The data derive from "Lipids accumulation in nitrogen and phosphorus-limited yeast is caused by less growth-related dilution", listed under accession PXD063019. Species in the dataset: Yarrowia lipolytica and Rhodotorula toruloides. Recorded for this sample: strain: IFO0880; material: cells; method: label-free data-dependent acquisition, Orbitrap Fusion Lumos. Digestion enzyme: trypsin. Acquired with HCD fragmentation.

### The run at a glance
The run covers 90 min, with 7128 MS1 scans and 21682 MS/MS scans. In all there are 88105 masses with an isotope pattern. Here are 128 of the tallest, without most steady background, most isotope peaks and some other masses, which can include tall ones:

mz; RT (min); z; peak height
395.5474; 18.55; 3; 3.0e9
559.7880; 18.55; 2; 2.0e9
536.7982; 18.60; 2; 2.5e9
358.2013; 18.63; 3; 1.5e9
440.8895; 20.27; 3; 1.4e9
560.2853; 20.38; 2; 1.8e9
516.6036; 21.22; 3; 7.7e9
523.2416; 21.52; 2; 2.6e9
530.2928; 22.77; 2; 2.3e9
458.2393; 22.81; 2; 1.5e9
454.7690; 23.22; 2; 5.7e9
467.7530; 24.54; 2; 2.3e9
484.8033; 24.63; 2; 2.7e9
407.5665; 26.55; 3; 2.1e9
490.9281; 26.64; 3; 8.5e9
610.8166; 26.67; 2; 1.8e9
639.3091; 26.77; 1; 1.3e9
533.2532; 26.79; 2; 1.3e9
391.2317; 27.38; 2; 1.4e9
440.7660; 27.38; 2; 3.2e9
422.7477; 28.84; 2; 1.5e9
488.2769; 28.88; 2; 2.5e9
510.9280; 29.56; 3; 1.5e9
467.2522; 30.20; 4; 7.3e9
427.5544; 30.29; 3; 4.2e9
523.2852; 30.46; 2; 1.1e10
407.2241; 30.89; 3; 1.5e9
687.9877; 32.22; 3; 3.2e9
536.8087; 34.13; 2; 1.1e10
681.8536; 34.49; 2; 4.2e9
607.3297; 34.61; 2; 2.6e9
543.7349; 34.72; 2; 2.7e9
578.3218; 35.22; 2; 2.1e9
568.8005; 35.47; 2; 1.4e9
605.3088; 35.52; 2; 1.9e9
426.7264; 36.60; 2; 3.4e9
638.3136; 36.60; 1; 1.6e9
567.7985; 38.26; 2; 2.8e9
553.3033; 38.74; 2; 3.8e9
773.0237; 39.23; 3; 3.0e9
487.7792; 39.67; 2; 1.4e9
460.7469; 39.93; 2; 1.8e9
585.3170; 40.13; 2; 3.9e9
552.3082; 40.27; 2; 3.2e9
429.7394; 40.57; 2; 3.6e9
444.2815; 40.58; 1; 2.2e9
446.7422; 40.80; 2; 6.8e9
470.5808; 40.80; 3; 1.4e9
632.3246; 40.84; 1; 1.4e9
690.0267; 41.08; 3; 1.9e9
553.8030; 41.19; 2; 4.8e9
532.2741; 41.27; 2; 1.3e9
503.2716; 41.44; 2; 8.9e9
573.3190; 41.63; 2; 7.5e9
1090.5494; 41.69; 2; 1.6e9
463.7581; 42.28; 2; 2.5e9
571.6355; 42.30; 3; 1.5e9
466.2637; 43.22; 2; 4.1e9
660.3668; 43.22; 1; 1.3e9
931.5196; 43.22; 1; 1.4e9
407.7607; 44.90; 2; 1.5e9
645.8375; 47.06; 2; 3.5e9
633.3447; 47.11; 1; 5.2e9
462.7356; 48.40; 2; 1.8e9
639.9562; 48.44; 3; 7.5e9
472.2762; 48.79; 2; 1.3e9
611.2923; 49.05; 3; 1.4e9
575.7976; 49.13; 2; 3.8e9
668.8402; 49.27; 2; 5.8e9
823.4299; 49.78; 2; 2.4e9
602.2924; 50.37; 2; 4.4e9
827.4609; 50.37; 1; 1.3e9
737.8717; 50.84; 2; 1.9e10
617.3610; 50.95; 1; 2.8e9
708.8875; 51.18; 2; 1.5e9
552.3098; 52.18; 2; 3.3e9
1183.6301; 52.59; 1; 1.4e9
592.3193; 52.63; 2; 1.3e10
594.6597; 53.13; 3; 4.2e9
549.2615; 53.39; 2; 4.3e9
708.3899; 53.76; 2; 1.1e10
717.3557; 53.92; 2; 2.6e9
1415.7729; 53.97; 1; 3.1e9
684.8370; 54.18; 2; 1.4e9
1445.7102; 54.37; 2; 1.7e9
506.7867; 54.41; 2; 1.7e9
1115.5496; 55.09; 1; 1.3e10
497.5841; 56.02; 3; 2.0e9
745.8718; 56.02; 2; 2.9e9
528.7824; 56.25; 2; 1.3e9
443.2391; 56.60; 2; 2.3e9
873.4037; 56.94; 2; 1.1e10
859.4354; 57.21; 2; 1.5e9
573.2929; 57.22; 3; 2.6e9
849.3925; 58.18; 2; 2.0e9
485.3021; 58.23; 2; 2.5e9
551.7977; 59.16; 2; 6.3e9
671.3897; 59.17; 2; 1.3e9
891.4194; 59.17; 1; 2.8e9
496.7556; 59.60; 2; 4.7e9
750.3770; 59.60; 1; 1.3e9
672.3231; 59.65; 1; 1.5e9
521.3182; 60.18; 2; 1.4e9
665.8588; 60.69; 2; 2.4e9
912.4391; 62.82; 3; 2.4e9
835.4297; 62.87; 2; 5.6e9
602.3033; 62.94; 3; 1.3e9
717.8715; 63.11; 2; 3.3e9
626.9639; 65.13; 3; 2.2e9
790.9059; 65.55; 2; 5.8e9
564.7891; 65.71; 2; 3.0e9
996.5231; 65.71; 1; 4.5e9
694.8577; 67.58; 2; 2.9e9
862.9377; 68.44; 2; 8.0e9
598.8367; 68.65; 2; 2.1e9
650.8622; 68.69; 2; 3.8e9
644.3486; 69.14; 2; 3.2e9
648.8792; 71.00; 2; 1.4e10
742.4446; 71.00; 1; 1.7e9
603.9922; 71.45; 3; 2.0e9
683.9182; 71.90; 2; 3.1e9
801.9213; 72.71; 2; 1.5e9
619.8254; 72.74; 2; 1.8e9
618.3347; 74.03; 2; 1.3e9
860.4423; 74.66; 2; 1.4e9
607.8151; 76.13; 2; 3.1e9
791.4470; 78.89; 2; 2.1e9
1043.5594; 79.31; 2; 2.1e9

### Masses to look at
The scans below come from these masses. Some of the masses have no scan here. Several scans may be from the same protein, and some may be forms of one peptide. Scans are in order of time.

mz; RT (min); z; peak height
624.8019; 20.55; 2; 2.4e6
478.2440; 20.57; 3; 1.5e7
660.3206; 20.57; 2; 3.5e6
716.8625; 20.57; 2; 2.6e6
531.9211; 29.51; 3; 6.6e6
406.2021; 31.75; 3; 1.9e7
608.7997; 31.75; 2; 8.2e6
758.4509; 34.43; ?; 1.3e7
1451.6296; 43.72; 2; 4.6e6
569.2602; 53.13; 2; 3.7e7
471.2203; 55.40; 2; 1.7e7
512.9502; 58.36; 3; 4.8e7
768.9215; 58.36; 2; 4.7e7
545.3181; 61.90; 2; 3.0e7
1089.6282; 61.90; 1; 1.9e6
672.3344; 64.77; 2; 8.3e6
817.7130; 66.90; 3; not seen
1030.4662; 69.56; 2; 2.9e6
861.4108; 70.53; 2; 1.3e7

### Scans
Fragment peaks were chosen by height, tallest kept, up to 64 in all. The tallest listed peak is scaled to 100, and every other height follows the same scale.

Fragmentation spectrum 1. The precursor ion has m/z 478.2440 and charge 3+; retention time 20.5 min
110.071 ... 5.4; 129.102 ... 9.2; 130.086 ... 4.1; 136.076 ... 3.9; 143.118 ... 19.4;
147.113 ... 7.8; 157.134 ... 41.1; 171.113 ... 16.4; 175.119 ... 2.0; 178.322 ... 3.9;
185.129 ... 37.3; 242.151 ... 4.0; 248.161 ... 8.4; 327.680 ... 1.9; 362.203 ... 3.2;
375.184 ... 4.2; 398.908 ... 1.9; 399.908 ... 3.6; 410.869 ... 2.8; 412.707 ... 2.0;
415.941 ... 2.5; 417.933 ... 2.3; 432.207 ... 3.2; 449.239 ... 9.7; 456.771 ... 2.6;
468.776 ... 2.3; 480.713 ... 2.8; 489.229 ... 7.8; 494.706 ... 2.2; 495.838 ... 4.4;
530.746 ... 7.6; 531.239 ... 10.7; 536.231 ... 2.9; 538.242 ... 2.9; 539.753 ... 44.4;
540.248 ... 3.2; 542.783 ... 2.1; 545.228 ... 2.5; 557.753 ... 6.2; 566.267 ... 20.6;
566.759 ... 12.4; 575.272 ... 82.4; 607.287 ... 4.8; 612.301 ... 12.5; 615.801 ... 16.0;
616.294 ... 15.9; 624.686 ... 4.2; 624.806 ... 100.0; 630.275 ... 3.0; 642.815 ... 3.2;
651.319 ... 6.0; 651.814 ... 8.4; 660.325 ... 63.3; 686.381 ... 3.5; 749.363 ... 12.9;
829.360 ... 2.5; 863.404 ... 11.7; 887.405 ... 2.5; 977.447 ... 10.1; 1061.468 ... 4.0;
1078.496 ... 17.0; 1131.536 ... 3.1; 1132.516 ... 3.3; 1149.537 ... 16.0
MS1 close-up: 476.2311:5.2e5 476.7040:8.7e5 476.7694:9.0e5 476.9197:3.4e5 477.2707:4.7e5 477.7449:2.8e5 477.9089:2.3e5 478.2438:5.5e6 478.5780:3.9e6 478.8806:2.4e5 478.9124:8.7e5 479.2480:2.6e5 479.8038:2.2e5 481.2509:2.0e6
Sequence: IAVATNNHYSNTK
Match confidence: almost certain
Assigned peaks:
110.07,Imm-H
129.10,y_1-H2O
130.09,y_1-NH3
136.08,Imm-Y
143.12,AV-CO internal
147.11,y_1
157.13,a_2
171.11,AV internal
185.13,b_2
242.15,AVA internal
248.16,y_2
362.20,y_3
375.18,y_6²⁺
432.21,y_7²⁺
449.24,y_4
480.71,y_8-NH3²⁺
489.23,y_8²⁺
530.75,y_9-H2O²⁺
531.24,y_9-NH3²⁺
539.75,y_9²⁺
566.27,y_10-H2O²⁺
566.76,y_10-NH3²⁺
575.27,y_10²⁺
612.30,y_5
615.80,y_11-H2O²⁺
616.29,y_11-NH3²⁺
624.81,y_11²⁺
651.32,y_12-H2O²⁺
651.81,y_12-NH3²⁺
660.33,y_12²⁺
749.36,y_6
863.40,y_7
977.45,y_8
1061.47,y_9-NH3
1078.50,y_9
1131.54,y_10-H2O
1132.52,y_10-NH3
1149.54,y_10

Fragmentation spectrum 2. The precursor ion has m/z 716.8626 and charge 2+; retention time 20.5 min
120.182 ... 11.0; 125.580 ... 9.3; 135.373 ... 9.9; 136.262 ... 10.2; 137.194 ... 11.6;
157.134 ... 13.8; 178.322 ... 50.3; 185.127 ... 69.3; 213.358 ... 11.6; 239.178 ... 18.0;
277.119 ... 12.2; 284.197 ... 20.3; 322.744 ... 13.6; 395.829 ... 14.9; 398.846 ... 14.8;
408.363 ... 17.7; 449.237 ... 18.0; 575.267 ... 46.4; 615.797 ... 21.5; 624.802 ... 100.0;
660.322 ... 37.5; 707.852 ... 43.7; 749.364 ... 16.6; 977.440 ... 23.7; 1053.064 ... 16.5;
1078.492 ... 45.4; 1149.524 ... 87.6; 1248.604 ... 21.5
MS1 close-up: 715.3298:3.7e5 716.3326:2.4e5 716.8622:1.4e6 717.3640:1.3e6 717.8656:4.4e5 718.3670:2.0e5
The same neutral mass as scan 1, at another charge and at about the same time. Shared peaks include that scan's y_4, y_6, y_8, y_9, y_10, y_10²⁺, y_11²⁺ and y_12²⁺.
Sequence: IAVATNNHYSNTK
Match confidence: almost certain
Assigned peaks:
157.13,a_2
185.13,b_2
284.20,b_3
449.24,y_4
575.27,y_10²⁺
615.80,y_11-H2O²⁺
624.80,y_11²⁺
660.32,y_12²⁺
707.85,prec-H2O²⁺
749.36,y_6
977.44,y_8
1078.49,y_9
1149.52,y_10
1248.60,y_11

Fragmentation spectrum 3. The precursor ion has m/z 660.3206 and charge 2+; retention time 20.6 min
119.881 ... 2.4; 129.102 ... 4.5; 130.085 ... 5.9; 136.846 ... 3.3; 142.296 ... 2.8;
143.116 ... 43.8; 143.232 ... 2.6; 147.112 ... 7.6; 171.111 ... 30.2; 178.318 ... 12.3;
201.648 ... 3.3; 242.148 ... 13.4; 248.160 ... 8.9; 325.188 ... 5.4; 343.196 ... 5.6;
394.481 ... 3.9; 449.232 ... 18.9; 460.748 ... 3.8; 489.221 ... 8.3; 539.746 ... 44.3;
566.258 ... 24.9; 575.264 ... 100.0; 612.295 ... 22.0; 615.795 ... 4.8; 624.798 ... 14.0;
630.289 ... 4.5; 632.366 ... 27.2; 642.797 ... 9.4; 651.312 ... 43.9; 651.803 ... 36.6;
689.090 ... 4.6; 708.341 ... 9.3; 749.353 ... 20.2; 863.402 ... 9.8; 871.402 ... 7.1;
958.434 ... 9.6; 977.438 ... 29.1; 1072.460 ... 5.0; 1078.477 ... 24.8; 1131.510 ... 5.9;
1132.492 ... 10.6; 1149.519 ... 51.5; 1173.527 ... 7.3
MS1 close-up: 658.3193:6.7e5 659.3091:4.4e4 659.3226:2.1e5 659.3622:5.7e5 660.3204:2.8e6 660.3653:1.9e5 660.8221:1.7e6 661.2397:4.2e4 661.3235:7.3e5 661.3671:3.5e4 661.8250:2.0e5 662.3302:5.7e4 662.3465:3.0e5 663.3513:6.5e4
Against scan 1, the neutral mass is about 113.08 Da lighter. The two peak together, so the shorter may have broken off the longer in the ion source. The peaks in common include scan 1's y_7, y_8, y_8²⁺, y_9, y_9²⁺, y_10, y_10²⁺ and y_11²⁺.
Sequence: AVATNNHYSNTK
Match confidence: almost certain
Assigned peaks:
129.10,y_1-H2O
130.09,y_1-NH3
143.12,a_2
147.11,y_1
171.11,b_2
242.15,b_3
248.16,y_2
325.19,b_4-H2O
343.20,b_4
449.23,y_4
489.22,y_8²⁺
539.75,y_9²⁺
566.26,y_10-H2O²⁺
575.26,y_10²⁺
612.30,y_5
615.80,y_11-H2O²⁺
624.80,y_11²⁺
651.31,prec-H2O²⁺
651.80,prec-NH3²⁺
708.34,b_7
749.35,y_6
863.40,y_7
871.40,b_8
958.43,b_9
977.44,y_8
1078.48,y_9
1131.51,y_10-H2O
1132.49,y_10-NH3
1149.52,y_10
1173.53,b_11

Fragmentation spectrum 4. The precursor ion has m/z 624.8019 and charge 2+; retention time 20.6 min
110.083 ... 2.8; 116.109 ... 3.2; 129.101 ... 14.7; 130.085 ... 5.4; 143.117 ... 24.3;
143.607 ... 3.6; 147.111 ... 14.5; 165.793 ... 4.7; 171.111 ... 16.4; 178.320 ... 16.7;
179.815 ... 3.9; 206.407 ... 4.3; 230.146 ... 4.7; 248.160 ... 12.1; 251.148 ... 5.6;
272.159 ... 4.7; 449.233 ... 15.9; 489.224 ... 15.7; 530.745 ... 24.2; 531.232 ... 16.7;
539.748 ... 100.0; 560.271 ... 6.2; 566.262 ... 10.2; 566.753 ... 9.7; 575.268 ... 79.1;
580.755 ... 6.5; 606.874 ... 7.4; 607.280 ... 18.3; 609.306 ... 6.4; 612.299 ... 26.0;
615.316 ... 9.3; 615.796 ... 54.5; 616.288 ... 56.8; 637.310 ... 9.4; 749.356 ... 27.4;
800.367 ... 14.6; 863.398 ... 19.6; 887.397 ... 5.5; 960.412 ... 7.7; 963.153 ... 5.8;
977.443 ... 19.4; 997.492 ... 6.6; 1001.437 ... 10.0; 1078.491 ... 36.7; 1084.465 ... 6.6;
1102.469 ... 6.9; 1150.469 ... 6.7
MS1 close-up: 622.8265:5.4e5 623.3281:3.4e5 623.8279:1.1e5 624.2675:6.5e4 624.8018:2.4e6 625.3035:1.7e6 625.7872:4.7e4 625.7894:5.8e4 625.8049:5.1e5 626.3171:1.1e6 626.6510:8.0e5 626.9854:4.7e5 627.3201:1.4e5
Compared with scan 3, this peptide measures about 71.04 Da lighter. The two peak together, so the shorter may have broken off the longer in the ion source. The peaks in common include scan 3's y_5, y_6, y_7, y_8, y_8²⁺, y_9, y_9²⁺ and y_10²⁺. Moved by the same mass: that scan's b_3 to 171.11 (b_2 here), b_4 to 272.16 (b_3 here), b_7 to 637.31 (b_6 here), b_8 to 800.37 (b_7 here), b_9 to 887.40 (b_8 here).
Sequence: VATNNHYSNTK
Match confidence: almost certain
Assigned peaks:
129.10,y_1-H2O
130.09,y_1-NH3
143.12,a_2
147.11,y_1
171.11,b_2
230.15,y_2-H2O
248.16,y_2
272.16,b_3
449.23,y_4
489.22,y_8²⁺
530.75,y_9-H2O²⁺
531.23,y_9-NH3²⁺
539.75,y_9²⁺
566.26,y_10-H2O²⁺
566.75,y_10-NH3²⁺
575.27,y_10²⁺
609.31,a_6
612.30,y_5
615.80,prec-H2O²⁺
616.29,prec-NH3²⁺
637.31,b_6
749.36,y_6
800.37,b_7
863.40,y_7
887.40,b_8
960.41,y_8-NH3
977.44,y_8
1001.44,b_9
1078.49,y_9
1084.47,b_10-H2O

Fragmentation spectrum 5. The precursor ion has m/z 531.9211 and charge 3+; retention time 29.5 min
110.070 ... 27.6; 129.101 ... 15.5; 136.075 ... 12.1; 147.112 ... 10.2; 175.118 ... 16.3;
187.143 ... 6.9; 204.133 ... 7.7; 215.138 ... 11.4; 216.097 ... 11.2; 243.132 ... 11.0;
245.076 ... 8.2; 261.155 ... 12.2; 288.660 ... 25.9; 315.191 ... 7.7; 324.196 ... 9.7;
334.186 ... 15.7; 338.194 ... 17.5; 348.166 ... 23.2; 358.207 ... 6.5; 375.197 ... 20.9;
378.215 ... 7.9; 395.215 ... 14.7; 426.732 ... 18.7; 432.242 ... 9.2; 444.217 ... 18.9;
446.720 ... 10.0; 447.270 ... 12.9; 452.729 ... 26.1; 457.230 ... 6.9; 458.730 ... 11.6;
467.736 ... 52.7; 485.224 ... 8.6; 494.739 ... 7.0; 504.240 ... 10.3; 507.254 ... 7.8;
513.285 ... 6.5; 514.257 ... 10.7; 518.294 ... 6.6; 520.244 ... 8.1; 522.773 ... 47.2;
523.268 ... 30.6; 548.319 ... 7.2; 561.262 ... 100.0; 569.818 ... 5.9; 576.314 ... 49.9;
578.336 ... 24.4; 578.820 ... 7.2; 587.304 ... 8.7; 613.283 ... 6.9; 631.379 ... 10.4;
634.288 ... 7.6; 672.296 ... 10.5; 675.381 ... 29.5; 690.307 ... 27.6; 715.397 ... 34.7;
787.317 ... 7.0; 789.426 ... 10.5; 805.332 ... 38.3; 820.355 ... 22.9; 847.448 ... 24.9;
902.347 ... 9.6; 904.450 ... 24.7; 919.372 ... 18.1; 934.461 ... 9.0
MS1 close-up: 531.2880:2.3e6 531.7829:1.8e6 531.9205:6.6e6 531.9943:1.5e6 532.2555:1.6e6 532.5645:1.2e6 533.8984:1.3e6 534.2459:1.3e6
Sequence: PVHLEVNDEGENGGK
Match confidence: almost certain
Assigned peaks:
110.07,Imm-H
129.10,y_1-H2O
147.11,y_1
204.13,y_2
215.14,LE-CO internal
243.13,LE internal
245.08,DE internal
261.16,y_3
288.66,b_5²⁺
334.19,b_3
338.19,b_6²⁺
375.20,y_4
395.22,b_7²⁺
444.22,b_8-NH3²⁺
447.27,b_4
452.73,b_8²⁺
504.24,y_5
548.32,a_5
561.26,y_6
576.31,b_5
672.30,y_7-H2O
675.38,b_6
690.31,y_7
787.32,y_8-H2O
789.43,b_7
805.33,y_8
902.35,y_9-NH3
904.45,b_8
919.37,y_9

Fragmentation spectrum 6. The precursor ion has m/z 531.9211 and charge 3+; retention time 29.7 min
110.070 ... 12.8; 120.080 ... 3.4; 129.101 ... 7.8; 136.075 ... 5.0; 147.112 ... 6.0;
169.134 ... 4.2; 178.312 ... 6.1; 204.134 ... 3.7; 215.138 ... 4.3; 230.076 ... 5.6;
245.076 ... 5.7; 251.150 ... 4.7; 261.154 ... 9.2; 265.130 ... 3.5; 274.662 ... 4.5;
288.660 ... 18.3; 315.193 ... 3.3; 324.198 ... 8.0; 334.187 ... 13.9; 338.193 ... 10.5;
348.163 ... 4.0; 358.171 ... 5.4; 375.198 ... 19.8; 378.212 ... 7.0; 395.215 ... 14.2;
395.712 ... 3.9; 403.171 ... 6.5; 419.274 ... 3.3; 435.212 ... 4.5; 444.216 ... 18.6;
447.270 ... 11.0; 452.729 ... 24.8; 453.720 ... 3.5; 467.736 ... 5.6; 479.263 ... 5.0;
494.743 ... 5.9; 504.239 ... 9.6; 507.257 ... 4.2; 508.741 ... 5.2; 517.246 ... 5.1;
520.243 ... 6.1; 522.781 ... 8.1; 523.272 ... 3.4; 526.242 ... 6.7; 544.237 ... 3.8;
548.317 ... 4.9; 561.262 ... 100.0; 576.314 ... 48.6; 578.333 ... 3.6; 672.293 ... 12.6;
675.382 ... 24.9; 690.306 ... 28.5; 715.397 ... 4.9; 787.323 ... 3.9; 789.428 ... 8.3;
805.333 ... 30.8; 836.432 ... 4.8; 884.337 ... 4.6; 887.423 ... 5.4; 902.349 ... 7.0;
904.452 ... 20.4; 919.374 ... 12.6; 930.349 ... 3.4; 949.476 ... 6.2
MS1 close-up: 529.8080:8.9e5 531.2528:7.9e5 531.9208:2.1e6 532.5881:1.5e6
Same precursor as scan 5 and at about the same time. The peaks in common include that scan's y_2, y_3, y_4, y_5, y_6, y_7, y_8 and y_9.
Sequence: PVHLEVNDEGENGGK
Match confidence: almost certain
Assigned peaks:
110.07,Imm-H
129.10,y_1-H2O
147.11,y_1
169.13,a_2
204.13,y_2
230.08,ND internal
245.08,DE internal
251.15,HL internal
261.15,y_3
288.66,b_5²⁺
334.19,b_3
338.19,b_6²⁺
358.17,y_4-NH3
375.20,y_4
395.22,b_7²⁺
403.17,y_8²⁺
419.27,a_4
444.22,b_8-NH3²⁺
447.27,b_4
452.73,b_8²⁺
479.26,VHLE internal
504.24,y_5
508.74,b_9-NH3²⁺
517.25,b_9²⁺
526.24,prec-NH3³⁺
544.24,y_6-NH3
548.32,a_5
561.26,y_6
576.31,b_5
672.29,y_7-H2O
675.38,b_6
690.31,y_7
787.32,y_8-H2O
789.43,b_7
805.33,y_8
887.42,b_8-NH3
902.35,y_9-NH3
904.45,b_8
919.37,y_9

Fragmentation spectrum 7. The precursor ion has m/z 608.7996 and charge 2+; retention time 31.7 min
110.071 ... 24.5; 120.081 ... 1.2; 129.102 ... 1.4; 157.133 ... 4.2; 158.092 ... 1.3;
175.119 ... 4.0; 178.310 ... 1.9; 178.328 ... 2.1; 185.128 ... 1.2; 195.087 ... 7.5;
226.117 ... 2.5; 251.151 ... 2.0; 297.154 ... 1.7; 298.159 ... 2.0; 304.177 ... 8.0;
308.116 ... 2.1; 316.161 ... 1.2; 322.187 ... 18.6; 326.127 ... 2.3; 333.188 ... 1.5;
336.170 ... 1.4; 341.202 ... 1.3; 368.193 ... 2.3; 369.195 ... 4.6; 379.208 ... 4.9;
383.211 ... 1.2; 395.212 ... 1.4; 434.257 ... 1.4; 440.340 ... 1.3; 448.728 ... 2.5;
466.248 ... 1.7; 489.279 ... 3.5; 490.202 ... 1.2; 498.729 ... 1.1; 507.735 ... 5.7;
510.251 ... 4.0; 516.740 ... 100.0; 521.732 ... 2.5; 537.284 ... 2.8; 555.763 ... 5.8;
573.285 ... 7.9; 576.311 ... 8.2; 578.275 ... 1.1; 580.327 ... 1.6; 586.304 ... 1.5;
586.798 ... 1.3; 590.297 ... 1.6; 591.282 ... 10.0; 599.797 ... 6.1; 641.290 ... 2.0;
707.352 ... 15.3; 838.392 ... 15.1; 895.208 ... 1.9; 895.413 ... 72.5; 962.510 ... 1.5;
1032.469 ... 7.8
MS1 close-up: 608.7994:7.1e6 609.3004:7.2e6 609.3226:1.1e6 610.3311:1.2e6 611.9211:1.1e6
Sequence: ALHGMMSGVASR
Match confidence: almost certain
Assigned peaks:
110.07,Imm-H
157.13,a_2
158.09,y_1-NH3
175.12,y_1
185.13,b_2
195.09,HG internal
251.15,LH internal
304.18,b_3-H2O
316.16,y_3-NH3
322.19,b_3
326.13,HGM internal
333.19,y_3
379.21,b_4
489.28,y_5
507.74,y_10-H2O²⁺
510.25,b_5
516.74,y_10²⁺
573.29,y_11²⁺
576.31,y_6
599.80,prec-H2O²⁺
641.29,b_6
707.35,y_7
838.39,y_8
895.41,y_9
1032.47,y_10

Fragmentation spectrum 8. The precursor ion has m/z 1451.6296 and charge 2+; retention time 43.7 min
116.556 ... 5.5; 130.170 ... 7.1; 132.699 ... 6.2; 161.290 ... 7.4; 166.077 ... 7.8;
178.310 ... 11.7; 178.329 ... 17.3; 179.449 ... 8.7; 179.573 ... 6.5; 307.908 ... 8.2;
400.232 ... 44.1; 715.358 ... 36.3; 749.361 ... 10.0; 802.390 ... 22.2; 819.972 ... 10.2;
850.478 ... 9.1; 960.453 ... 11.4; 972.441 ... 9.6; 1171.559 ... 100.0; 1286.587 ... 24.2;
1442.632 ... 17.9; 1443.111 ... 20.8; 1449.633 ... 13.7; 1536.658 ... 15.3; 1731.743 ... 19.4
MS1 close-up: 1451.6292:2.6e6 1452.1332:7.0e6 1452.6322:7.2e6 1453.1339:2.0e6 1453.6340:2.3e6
Sequence: SPSNNSAGGVTGSSYSYDPNGTSPSMPQR
Match confidence: highly likely
Assigned peaks:
400.23,y_3
715.36,y_6
802.39,y_7
960.45,y_9
972.44,b_11
1171.56,y_11
1286.59,y_12
1442.63,prec-H2O²⁺
1443.11,prec-NH3²⁺
1449.63,y_13
1536.66,y_14

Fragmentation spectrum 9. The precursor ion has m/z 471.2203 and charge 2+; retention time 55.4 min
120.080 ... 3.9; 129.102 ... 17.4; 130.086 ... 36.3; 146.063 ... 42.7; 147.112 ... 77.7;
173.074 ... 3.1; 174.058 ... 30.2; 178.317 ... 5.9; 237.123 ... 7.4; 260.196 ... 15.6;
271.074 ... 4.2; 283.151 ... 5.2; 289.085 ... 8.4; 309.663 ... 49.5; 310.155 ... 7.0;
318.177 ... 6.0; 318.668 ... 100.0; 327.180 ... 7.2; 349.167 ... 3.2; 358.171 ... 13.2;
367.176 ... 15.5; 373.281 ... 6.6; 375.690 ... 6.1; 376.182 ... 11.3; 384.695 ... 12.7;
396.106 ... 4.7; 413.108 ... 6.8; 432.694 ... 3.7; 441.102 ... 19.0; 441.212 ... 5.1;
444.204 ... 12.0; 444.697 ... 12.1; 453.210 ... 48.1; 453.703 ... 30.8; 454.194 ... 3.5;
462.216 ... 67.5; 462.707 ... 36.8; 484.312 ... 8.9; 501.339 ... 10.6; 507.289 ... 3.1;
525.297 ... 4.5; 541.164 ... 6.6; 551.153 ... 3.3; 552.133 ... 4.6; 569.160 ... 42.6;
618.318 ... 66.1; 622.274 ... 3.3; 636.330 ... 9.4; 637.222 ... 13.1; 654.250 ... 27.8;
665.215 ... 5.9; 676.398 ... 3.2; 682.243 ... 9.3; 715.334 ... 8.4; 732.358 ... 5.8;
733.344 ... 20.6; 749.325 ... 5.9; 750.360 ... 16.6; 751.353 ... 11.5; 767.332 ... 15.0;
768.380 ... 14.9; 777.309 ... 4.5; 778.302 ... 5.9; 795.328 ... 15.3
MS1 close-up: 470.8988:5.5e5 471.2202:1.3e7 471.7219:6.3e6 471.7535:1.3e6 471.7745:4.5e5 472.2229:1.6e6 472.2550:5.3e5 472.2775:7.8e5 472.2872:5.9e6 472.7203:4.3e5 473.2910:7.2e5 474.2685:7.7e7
Sequence: no reliable match

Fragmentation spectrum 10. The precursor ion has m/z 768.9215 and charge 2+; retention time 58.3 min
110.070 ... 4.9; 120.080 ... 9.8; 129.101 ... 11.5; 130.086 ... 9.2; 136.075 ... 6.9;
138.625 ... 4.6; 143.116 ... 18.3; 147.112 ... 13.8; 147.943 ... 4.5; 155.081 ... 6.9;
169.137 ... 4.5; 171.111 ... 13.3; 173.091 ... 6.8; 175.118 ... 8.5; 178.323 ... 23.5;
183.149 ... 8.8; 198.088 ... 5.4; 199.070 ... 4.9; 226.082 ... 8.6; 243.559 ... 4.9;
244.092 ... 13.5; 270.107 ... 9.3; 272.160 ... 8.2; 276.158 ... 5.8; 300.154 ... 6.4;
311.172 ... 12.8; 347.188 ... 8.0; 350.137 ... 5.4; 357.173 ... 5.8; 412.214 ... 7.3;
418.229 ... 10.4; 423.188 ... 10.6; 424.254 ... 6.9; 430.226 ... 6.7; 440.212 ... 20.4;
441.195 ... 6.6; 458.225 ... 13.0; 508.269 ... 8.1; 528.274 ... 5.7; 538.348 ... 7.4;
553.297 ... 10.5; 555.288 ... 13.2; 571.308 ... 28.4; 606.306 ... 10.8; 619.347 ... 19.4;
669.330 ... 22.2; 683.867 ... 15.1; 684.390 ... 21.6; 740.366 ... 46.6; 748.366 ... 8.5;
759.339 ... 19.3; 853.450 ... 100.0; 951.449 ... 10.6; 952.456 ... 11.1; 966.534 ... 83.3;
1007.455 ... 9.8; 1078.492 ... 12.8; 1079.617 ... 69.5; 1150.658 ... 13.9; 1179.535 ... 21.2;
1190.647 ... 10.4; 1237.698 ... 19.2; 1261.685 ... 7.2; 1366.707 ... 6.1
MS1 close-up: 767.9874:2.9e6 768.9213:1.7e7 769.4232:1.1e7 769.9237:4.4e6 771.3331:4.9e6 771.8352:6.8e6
Sequence: GLESALILANHAAEK
Match confidence: almost certain
Assigned peaks:
110.07,Imm-H
129.10,y_1-H2O
130.09,y_1-NH3
143.12,a_2
147.11,y_1
171.11,b_2
272.16,a_3
276.16,y_2
300.15,b_3
347.19,y_3
418.23,y_4
430.23,a_5
440.21,b_5-H2O
458.23,b_5
553.30,b_6-H2O
555.29,y_5
571.31,b_6
619.35,y_12²⁺
669.33,y_6
683.87,y_13²⁺
684.39,b_7
740.37,y_7
853.45,y_8
966.53,y_9
1079.62,y_10
1150.66,y_11
1190.65,b_12
1237.70,y_12
1261.69,b_13

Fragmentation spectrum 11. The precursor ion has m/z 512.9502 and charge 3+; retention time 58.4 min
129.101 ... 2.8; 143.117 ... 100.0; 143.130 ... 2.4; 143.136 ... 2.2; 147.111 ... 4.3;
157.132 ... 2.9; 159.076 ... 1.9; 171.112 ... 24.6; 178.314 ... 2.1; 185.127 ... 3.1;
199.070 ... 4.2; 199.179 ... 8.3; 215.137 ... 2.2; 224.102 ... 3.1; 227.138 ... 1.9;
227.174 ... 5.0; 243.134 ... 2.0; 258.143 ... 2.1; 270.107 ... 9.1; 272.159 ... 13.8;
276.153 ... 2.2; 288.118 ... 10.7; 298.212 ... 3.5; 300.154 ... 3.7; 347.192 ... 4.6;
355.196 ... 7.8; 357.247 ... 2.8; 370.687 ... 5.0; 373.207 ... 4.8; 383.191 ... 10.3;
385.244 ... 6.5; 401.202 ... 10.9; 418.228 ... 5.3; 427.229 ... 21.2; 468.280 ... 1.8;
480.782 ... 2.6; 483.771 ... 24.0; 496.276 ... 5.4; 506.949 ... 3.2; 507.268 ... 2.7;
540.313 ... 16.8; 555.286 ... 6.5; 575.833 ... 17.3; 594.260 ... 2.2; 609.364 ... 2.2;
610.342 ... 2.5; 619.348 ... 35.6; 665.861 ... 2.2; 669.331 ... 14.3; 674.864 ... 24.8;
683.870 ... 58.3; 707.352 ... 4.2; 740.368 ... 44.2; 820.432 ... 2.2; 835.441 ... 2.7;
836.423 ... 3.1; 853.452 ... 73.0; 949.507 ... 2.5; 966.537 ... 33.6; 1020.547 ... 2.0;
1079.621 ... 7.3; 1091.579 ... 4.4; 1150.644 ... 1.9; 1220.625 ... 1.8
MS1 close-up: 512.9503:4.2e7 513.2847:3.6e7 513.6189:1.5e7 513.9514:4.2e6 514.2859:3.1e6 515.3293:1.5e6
Same neutral mass as scan 10, in a different charge state and at about the same time. Recurring here: that scan's y_5, y_6, y_7, y_8, y_9, y_10, y_12²⁺ and y_13²⁺.
Sequence: GLESALILANHAAEK
Match confidence: almost certain
Assigned peaks:
129.10,y_1-H2O
143.12,a_2
147.11,y_1
157.13,AL-CO internal
159.08,SA internal
171.11,b_2
185.13,AL internal
199.18,LI-CO internal
215.14,LE-CO internal
227.17,LI internal
243.13,LE internal
258.14,y_2-H2O
270.11,ESA-H2O internal
272.16,a_3
276.15,y_2
288.12,ESA internal
298.21,ALI internal
300.15,b_3
347.19,y_3
370.69,y_7²⁺
385.24,SALI internal
401.20,y_4-NH3
418.23,y_4
427.23,y_8²⁺
483.77,y_9²⁺
506.95,prec-H2O³⁺
540.31,y_10²⁺
555.29,y_5
575.83,y_11²⁺
610.34,y_12-H2O²⁺
619.35,y_12²⁺
669.33,y_6
674.86,y_13-H2O²⁺
683.87,y_13²⁺
740.37,y_7
835.44,y_8-H2O
836.42,y_8-NH3
853.45,y_8
949.51,y_9-NH3
966.54,y_9
1079.62,y_10

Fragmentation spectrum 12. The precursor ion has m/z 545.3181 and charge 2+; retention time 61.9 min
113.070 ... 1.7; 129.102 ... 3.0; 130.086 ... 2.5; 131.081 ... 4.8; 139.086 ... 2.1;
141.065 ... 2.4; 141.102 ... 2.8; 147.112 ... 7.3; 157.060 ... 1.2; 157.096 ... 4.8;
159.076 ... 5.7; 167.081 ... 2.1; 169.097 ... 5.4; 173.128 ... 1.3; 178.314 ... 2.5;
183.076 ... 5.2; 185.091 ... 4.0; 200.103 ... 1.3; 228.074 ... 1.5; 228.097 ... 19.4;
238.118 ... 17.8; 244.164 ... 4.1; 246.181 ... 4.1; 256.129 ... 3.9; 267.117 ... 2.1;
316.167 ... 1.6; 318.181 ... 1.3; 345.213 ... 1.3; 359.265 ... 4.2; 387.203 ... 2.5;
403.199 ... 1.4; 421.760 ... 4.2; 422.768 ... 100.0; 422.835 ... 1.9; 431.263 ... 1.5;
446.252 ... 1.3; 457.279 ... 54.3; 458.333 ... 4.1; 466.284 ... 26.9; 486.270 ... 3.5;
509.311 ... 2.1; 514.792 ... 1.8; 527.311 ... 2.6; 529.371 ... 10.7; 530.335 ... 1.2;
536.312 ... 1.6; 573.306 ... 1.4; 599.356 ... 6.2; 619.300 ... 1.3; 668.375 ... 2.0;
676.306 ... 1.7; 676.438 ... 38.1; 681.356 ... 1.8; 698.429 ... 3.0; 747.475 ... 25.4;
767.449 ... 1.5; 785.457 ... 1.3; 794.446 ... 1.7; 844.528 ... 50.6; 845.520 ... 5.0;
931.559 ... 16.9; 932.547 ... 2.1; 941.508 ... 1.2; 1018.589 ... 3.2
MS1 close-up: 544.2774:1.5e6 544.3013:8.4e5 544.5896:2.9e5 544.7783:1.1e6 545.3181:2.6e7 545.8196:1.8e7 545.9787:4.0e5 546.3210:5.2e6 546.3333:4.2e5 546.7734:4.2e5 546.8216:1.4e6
Sequence: ASSPAFAVLVK
Match confidence: almost certain
Assigned peaks:
129.10,y_1-H2O
130.09,y_1-NH3
131.08,a_2
141.07,b_2-H2O
141.10,PA-CO internal
147.11,y_1
157.10,SP-CO internal
159.08,b_2
167.08,SP-H2O internal
169.10,PA internal
185.09,SP internal
228.10,b_3-H2O
238.12,SPA-H2O internal
246.18,y_2
256.13,SPA internal
316.17,PAF internal
318.18,FAV internal
359.27,y_3
387.20,PAFA internal
403.20,SPAF internal
422.77,y_8²⁺
431.26,FAVL internal
457.28,y_9-H2O²⁺
458.33,y_4
466.28,y_9²⁺
486.27,PAFAV internal
529.37,y_5
536.31,prec-H2O²⁺
599.36,PAFAVL internal
676.44,y_6
747.48,y_7
844.53,y_8
931.56,y_9
1018.59,y_10

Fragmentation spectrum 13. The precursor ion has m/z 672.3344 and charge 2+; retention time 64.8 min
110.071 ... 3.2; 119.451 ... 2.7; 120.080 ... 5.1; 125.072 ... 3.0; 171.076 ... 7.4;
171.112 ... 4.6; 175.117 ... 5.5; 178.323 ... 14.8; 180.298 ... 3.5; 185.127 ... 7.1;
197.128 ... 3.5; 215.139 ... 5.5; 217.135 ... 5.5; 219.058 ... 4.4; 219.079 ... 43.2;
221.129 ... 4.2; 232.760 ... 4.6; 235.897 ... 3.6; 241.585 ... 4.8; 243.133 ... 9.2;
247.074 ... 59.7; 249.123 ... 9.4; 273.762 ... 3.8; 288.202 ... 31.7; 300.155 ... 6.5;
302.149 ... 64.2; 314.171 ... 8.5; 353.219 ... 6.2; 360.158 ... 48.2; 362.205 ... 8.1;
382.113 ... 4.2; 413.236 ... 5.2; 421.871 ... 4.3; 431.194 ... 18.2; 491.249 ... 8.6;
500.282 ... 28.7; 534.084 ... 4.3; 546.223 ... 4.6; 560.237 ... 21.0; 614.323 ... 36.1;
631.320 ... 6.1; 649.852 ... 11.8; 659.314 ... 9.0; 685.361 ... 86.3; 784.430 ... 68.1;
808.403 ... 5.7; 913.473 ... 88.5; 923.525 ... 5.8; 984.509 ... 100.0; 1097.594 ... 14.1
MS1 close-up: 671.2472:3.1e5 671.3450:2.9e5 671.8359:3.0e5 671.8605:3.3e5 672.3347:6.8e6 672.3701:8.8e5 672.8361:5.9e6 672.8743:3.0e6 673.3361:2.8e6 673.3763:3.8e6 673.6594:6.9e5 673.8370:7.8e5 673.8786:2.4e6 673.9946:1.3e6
Sequence: DMLAEVANPDLR
Match confidence: almost certain
Assigned peaks:
171.11,VA internal
175.12,y_1
185.13,LA internal
219.08,a_2
247.07,b_2
288.20,y_2
300.16,AEV internal
314.17,LAE internal
360.16,b_3
413.24,LAEV internal
431.19,b_4
500.28,y_4
560.24,b_5
614.32,y_5
685.36,y_6
784.43,y_7
913.47,y_8
984.51,y_9
1097.59,y_10

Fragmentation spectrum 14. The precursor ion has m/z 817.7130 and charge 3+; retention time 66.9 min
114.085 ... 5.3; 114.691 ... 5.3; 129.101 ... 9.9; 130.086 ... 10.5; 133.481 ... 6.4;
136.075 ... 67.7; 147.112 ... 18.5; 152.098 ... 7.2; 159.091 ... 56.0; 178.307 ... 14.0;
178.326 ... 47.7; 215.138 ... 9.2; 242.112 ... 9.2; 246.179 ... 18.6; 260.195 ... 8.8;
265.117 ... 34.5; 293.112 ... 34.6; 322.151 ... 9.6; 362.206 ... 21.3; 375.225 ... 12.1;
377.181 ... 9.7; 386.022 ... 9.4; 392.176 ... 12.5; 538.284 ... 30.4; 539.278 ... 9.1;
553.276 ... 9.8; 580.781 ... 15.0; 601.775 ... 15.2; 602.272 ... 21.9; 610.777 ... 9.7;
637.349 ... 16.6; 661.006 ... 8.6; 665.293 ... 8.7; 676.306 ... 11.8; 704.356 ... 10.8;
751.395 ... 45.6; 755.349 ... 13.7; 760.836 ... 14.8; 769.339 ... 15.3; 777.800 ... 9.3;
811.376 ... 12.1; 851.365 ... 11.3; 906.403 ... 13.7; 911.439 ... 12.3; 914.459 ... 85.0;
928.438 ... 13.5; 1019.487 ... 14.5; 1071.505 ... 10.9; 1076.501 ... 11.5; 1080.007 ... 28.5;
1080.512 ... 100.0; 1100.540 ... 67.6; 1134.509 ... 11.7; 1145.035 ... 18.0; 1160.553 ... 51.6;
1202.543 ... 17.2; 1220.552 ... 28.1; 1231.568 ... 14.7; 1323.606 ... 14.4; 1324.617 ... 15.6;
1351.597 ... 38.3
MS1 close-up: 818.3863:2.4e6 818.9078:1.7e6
Sequence: YESERPSGLGGSMWYNVYEVK
Match confidence: almost certain
Assigned peaks:
129.10,y_1-H2O
130.09,y_1-NH3
136.08,Imm-Y
147.11,y_1
159.09,Imm-W
242.11,PSG internal
246.18,y_2
265.12,a_2
293.11,b_2
375.23,y_3
377.18,YNV internal
538.28,y_4
601.78,b_12-H2O²⁺
602.27,b_12-NH3²⁺
610.78,b_12²⁺
637.35,y_5
665.29,b_5
676.31,b_13²⁺
751.40,y_6
760.84,b_14-NH3²⁺
769.34,b_14²⁺
906.40,b_8
914.46,y_7
1019.49,b_9
1071.51,y_19-NH3²⁺
1076.50,b_10
1080.01,y_19²⁺
1100.54,y_8
1202.54,b_12-H2O
1220.55,b_12
1231.57,y_9
1351.60,b_13

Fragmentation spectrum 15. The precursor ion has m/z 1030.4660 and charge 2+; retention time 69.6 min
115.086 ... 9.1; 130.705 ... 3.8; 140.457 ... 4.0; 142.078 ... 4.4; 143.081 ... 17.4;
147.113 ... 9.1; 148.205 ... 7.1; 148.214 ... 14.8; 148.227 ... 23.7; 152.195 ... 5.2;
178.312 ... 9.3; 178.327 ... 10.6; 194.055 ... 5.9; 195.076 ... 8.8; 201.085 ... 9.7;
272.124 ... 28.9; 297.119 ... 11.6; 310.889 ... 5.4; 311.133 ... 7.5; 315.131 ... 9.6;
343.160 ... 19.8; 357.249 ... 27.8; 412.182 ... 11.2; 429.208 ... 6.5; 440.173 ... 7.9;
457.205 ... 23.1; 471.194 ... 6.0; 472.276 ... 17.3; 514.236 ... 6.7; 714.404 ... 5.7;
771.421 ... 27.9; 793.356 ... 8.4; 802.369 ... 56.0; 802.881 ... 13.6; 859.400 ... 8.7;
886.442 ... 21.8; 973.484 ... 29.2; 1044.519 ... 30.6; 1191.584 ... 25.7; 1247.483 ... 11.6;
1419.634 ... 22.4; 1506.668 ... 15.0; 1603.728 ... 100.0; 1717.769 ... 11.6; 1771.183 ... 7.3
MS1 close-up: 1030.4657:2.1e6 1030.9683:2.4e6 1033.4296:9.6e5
Sequence: AAEANPSC[Nethylmaleimide]FASN[Deamidated]GLEDPIK
Match confidence: almost certain
Assigned peaks:
115.09,a_2
143.08,b_2
147.11,y_1
201.09,AE internal
272.12,b_3
297.12,EAN-H2O internal
315.13,EAN internal
343.16,b_4
357.25,y_3
412.18,EANP internal
429.21,a_5
440.17,b_5-NH3
457.21,b_5
472.28,y_4
714.40,y_6
771.42,y_7
793.36,y_14-H2O²⁺
802.37,y_14²⁺
859.40,y_15²⁺
886.44,y_8
973.48,y_9
1044.52,y_10
1191.58,y_11
1419.63,y_12
1506.67,y_13
1603.73,y_14
1717.77,y_15

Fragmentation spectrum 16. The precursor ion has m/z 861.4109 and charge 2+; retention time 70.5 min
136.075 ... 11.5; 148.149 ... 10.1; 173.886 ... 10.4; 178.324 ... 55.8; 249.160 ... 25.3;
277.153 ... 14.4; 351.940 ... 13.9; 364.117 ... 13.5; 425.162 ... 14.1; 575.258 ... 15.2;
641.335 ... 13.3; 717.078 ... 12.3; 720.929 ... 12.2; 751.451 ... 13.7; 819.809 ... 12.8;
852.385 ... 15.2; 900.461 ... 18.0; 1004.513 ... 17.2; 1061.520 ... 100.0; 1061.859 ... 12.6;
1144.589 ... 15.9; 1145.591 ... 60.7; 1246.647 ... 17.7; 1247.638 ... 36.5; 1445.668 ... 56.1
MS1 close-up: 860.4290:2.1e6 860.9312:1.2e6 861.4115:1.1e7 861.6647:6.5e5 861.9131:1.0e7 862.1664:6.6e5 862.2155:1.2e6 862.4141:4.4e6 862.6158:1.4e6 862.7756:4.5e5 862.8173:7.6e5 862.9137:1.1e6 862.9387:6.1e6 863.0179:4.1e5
Sequence: YLGC[Nethylmaleimide]VGSDSLADQLR
Match confidence: about even
Assigned peaks:
136.08,Imm-Y
249.16,a_2
277.15,b_2
1004.51,y_9
1061.52,y_10
1445.67,y_13

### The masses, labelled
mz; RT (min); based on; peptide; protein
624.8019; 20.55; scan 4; VATNNHYSNTK; BY PROTMAP: gi|472588502|gb|EMS25974.1| tRNA-dihydrouridine synthase 2 [Rhodosporidium toruloides NP11] gi|647396294|emb|CDR38331.1| RHTO0S03e08328g1_1 [Rhodosporidium toruloides] (A0A0K3C7M5)
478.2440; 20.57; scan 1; IAVATNNHYSNTK; BY PROTMAP: gi|472588502|gb|EMS25974.1| tRNA-dihydrouridine synthase 2 [Rhodosporidium toruloides NP11] gi|647396294|emb|CDR38331.1| RHTO0S03e08328g1_1 [Rhodosporidium toruloides] (A0A0K3C7M5)
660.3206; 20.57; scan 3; AVATNNHYSNTK; BY PROTMAP: gi|472588502|gb|EMS25974.1| tRNA-dihydrouridine synthase 2 [Rhodosporidium toruloides NP11] gi|647396294|emb|CDR38331.1| RHTO0S03e08328g1_1 [Rhodosporidium toruloides] (A0A0K3C7M5)
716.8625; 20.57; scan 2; IAVATNNHYSNTK; BY PROTMAP: gi|472588502|gb|EMS25974.1| tRNA-dihydrouridine synthase 2 [Rhodosporidium toruloides NP11] gi|647396294|emb|CDR38331.1| RHTO0S03e08328g1_1 [Rhodosporidium toruloides] (A0A0K3C7M5)
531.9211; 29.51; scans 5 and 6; PVHLEVNDEGENGGK; HECT-type E3 ubiquitin transferase (A0A0K3C8X7)
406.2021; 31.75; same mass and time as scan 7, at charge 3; ALHGMMSGVASR; HECT-type E3 ubiquitin transferase (A0A0K3C8X7)
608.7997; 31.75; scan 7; ALHGMMSGVASR; HECT-type E3 ubiquitin transferase (A0A0K3C8X7)
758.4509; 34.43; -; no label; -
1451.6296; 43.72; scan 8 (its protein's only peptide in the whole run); SPSNNSAGGVTGSSYSYDPNGTSPSMPQR; BY PROTMAP: gi|472582002|gb|EMS19710.1| Rho GTPase-activating protein [Rhodosporidium toruloides NP11] gi|647395051|emb|CDR36287.1| RHTO0S01e18338g1_1 [Rhodosporidium toruloides] (A0A0K3C8L7) (rests on one peptide)
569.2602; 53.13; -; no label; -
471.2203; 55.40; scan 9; no label; -
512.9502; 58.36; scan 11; GLESALILANHAAEK; Adenosine kinase (A0A0K3CAI2)
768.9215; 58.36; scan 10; GLESALILANHAAEK; Adenosine kinase (A0A0K3CAI2)
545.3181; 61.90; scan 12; ASSPAFAVLVK; HECT-type E3 ubiquitin transferase (A0A0K3C8X7)
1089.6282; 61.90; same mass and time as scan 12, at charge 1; ASSPAFAVLVK; HECT-type E3 ubiquitin transferase (A0A0K3C8X7)
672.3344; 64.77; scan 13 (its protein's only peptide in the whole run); DMLAEVANPDLR; Uncharacterized protein (A0A0K3CQ61) (rests on one peptide)
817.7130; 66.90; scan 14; YESERPSGLGGSMWYNVYEVK; HECT-type E3 ubiquitin transferase (A0A0K3C8X7)
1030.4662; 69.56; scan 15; AAEANPSC[Nethylmaleimide]FASN[Deamidated]GLEDPIK; BY PROTMAP: gi|472588502|gb|EMS25974.1| tRNA-dihydrouridine synthase 2 [Rhodosporidium toruloides NP11] gi|647396294|emb|CDR38331.1| RHTO0S03e08328g1_1 [Rhodosporidium toruloides] (A0A0K3C7M5)
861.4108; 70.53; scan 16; YLGC[Nethylmaleimide]VGSDSLADQLR (uncertain); Adenosine kinase (A0A0K3CAI2), if the peptide is right

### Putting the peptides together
- Scans 1, 2, 3, 4 and 15: 4 peptides of BY PROTMAP: gi|472588502|gb|EMS25974.1| tRNA-dihydrouridine synthase 2 [Rhodosporidium toruloides NP11] gi|647396294|emb|CDR38331.1| RHTO0S03e08328g1_1 [Rhodosporidium toruloides] (FGENESH: predicted gene_1.523, A0A0K3C7M5). These scans cover residues 373-391 and 400-412 of its 488 residues.
- Scans 5, 6, 7, 12 and 14: 4 peptides of HECT-type E3 ubiquitin transferase (FGENESH: predicted gene_1.791, A0A0K3C8X7). These scans cover residues 360-371, 1155-1165, 1400-1414 and 1488-1508 of its 2059 residues.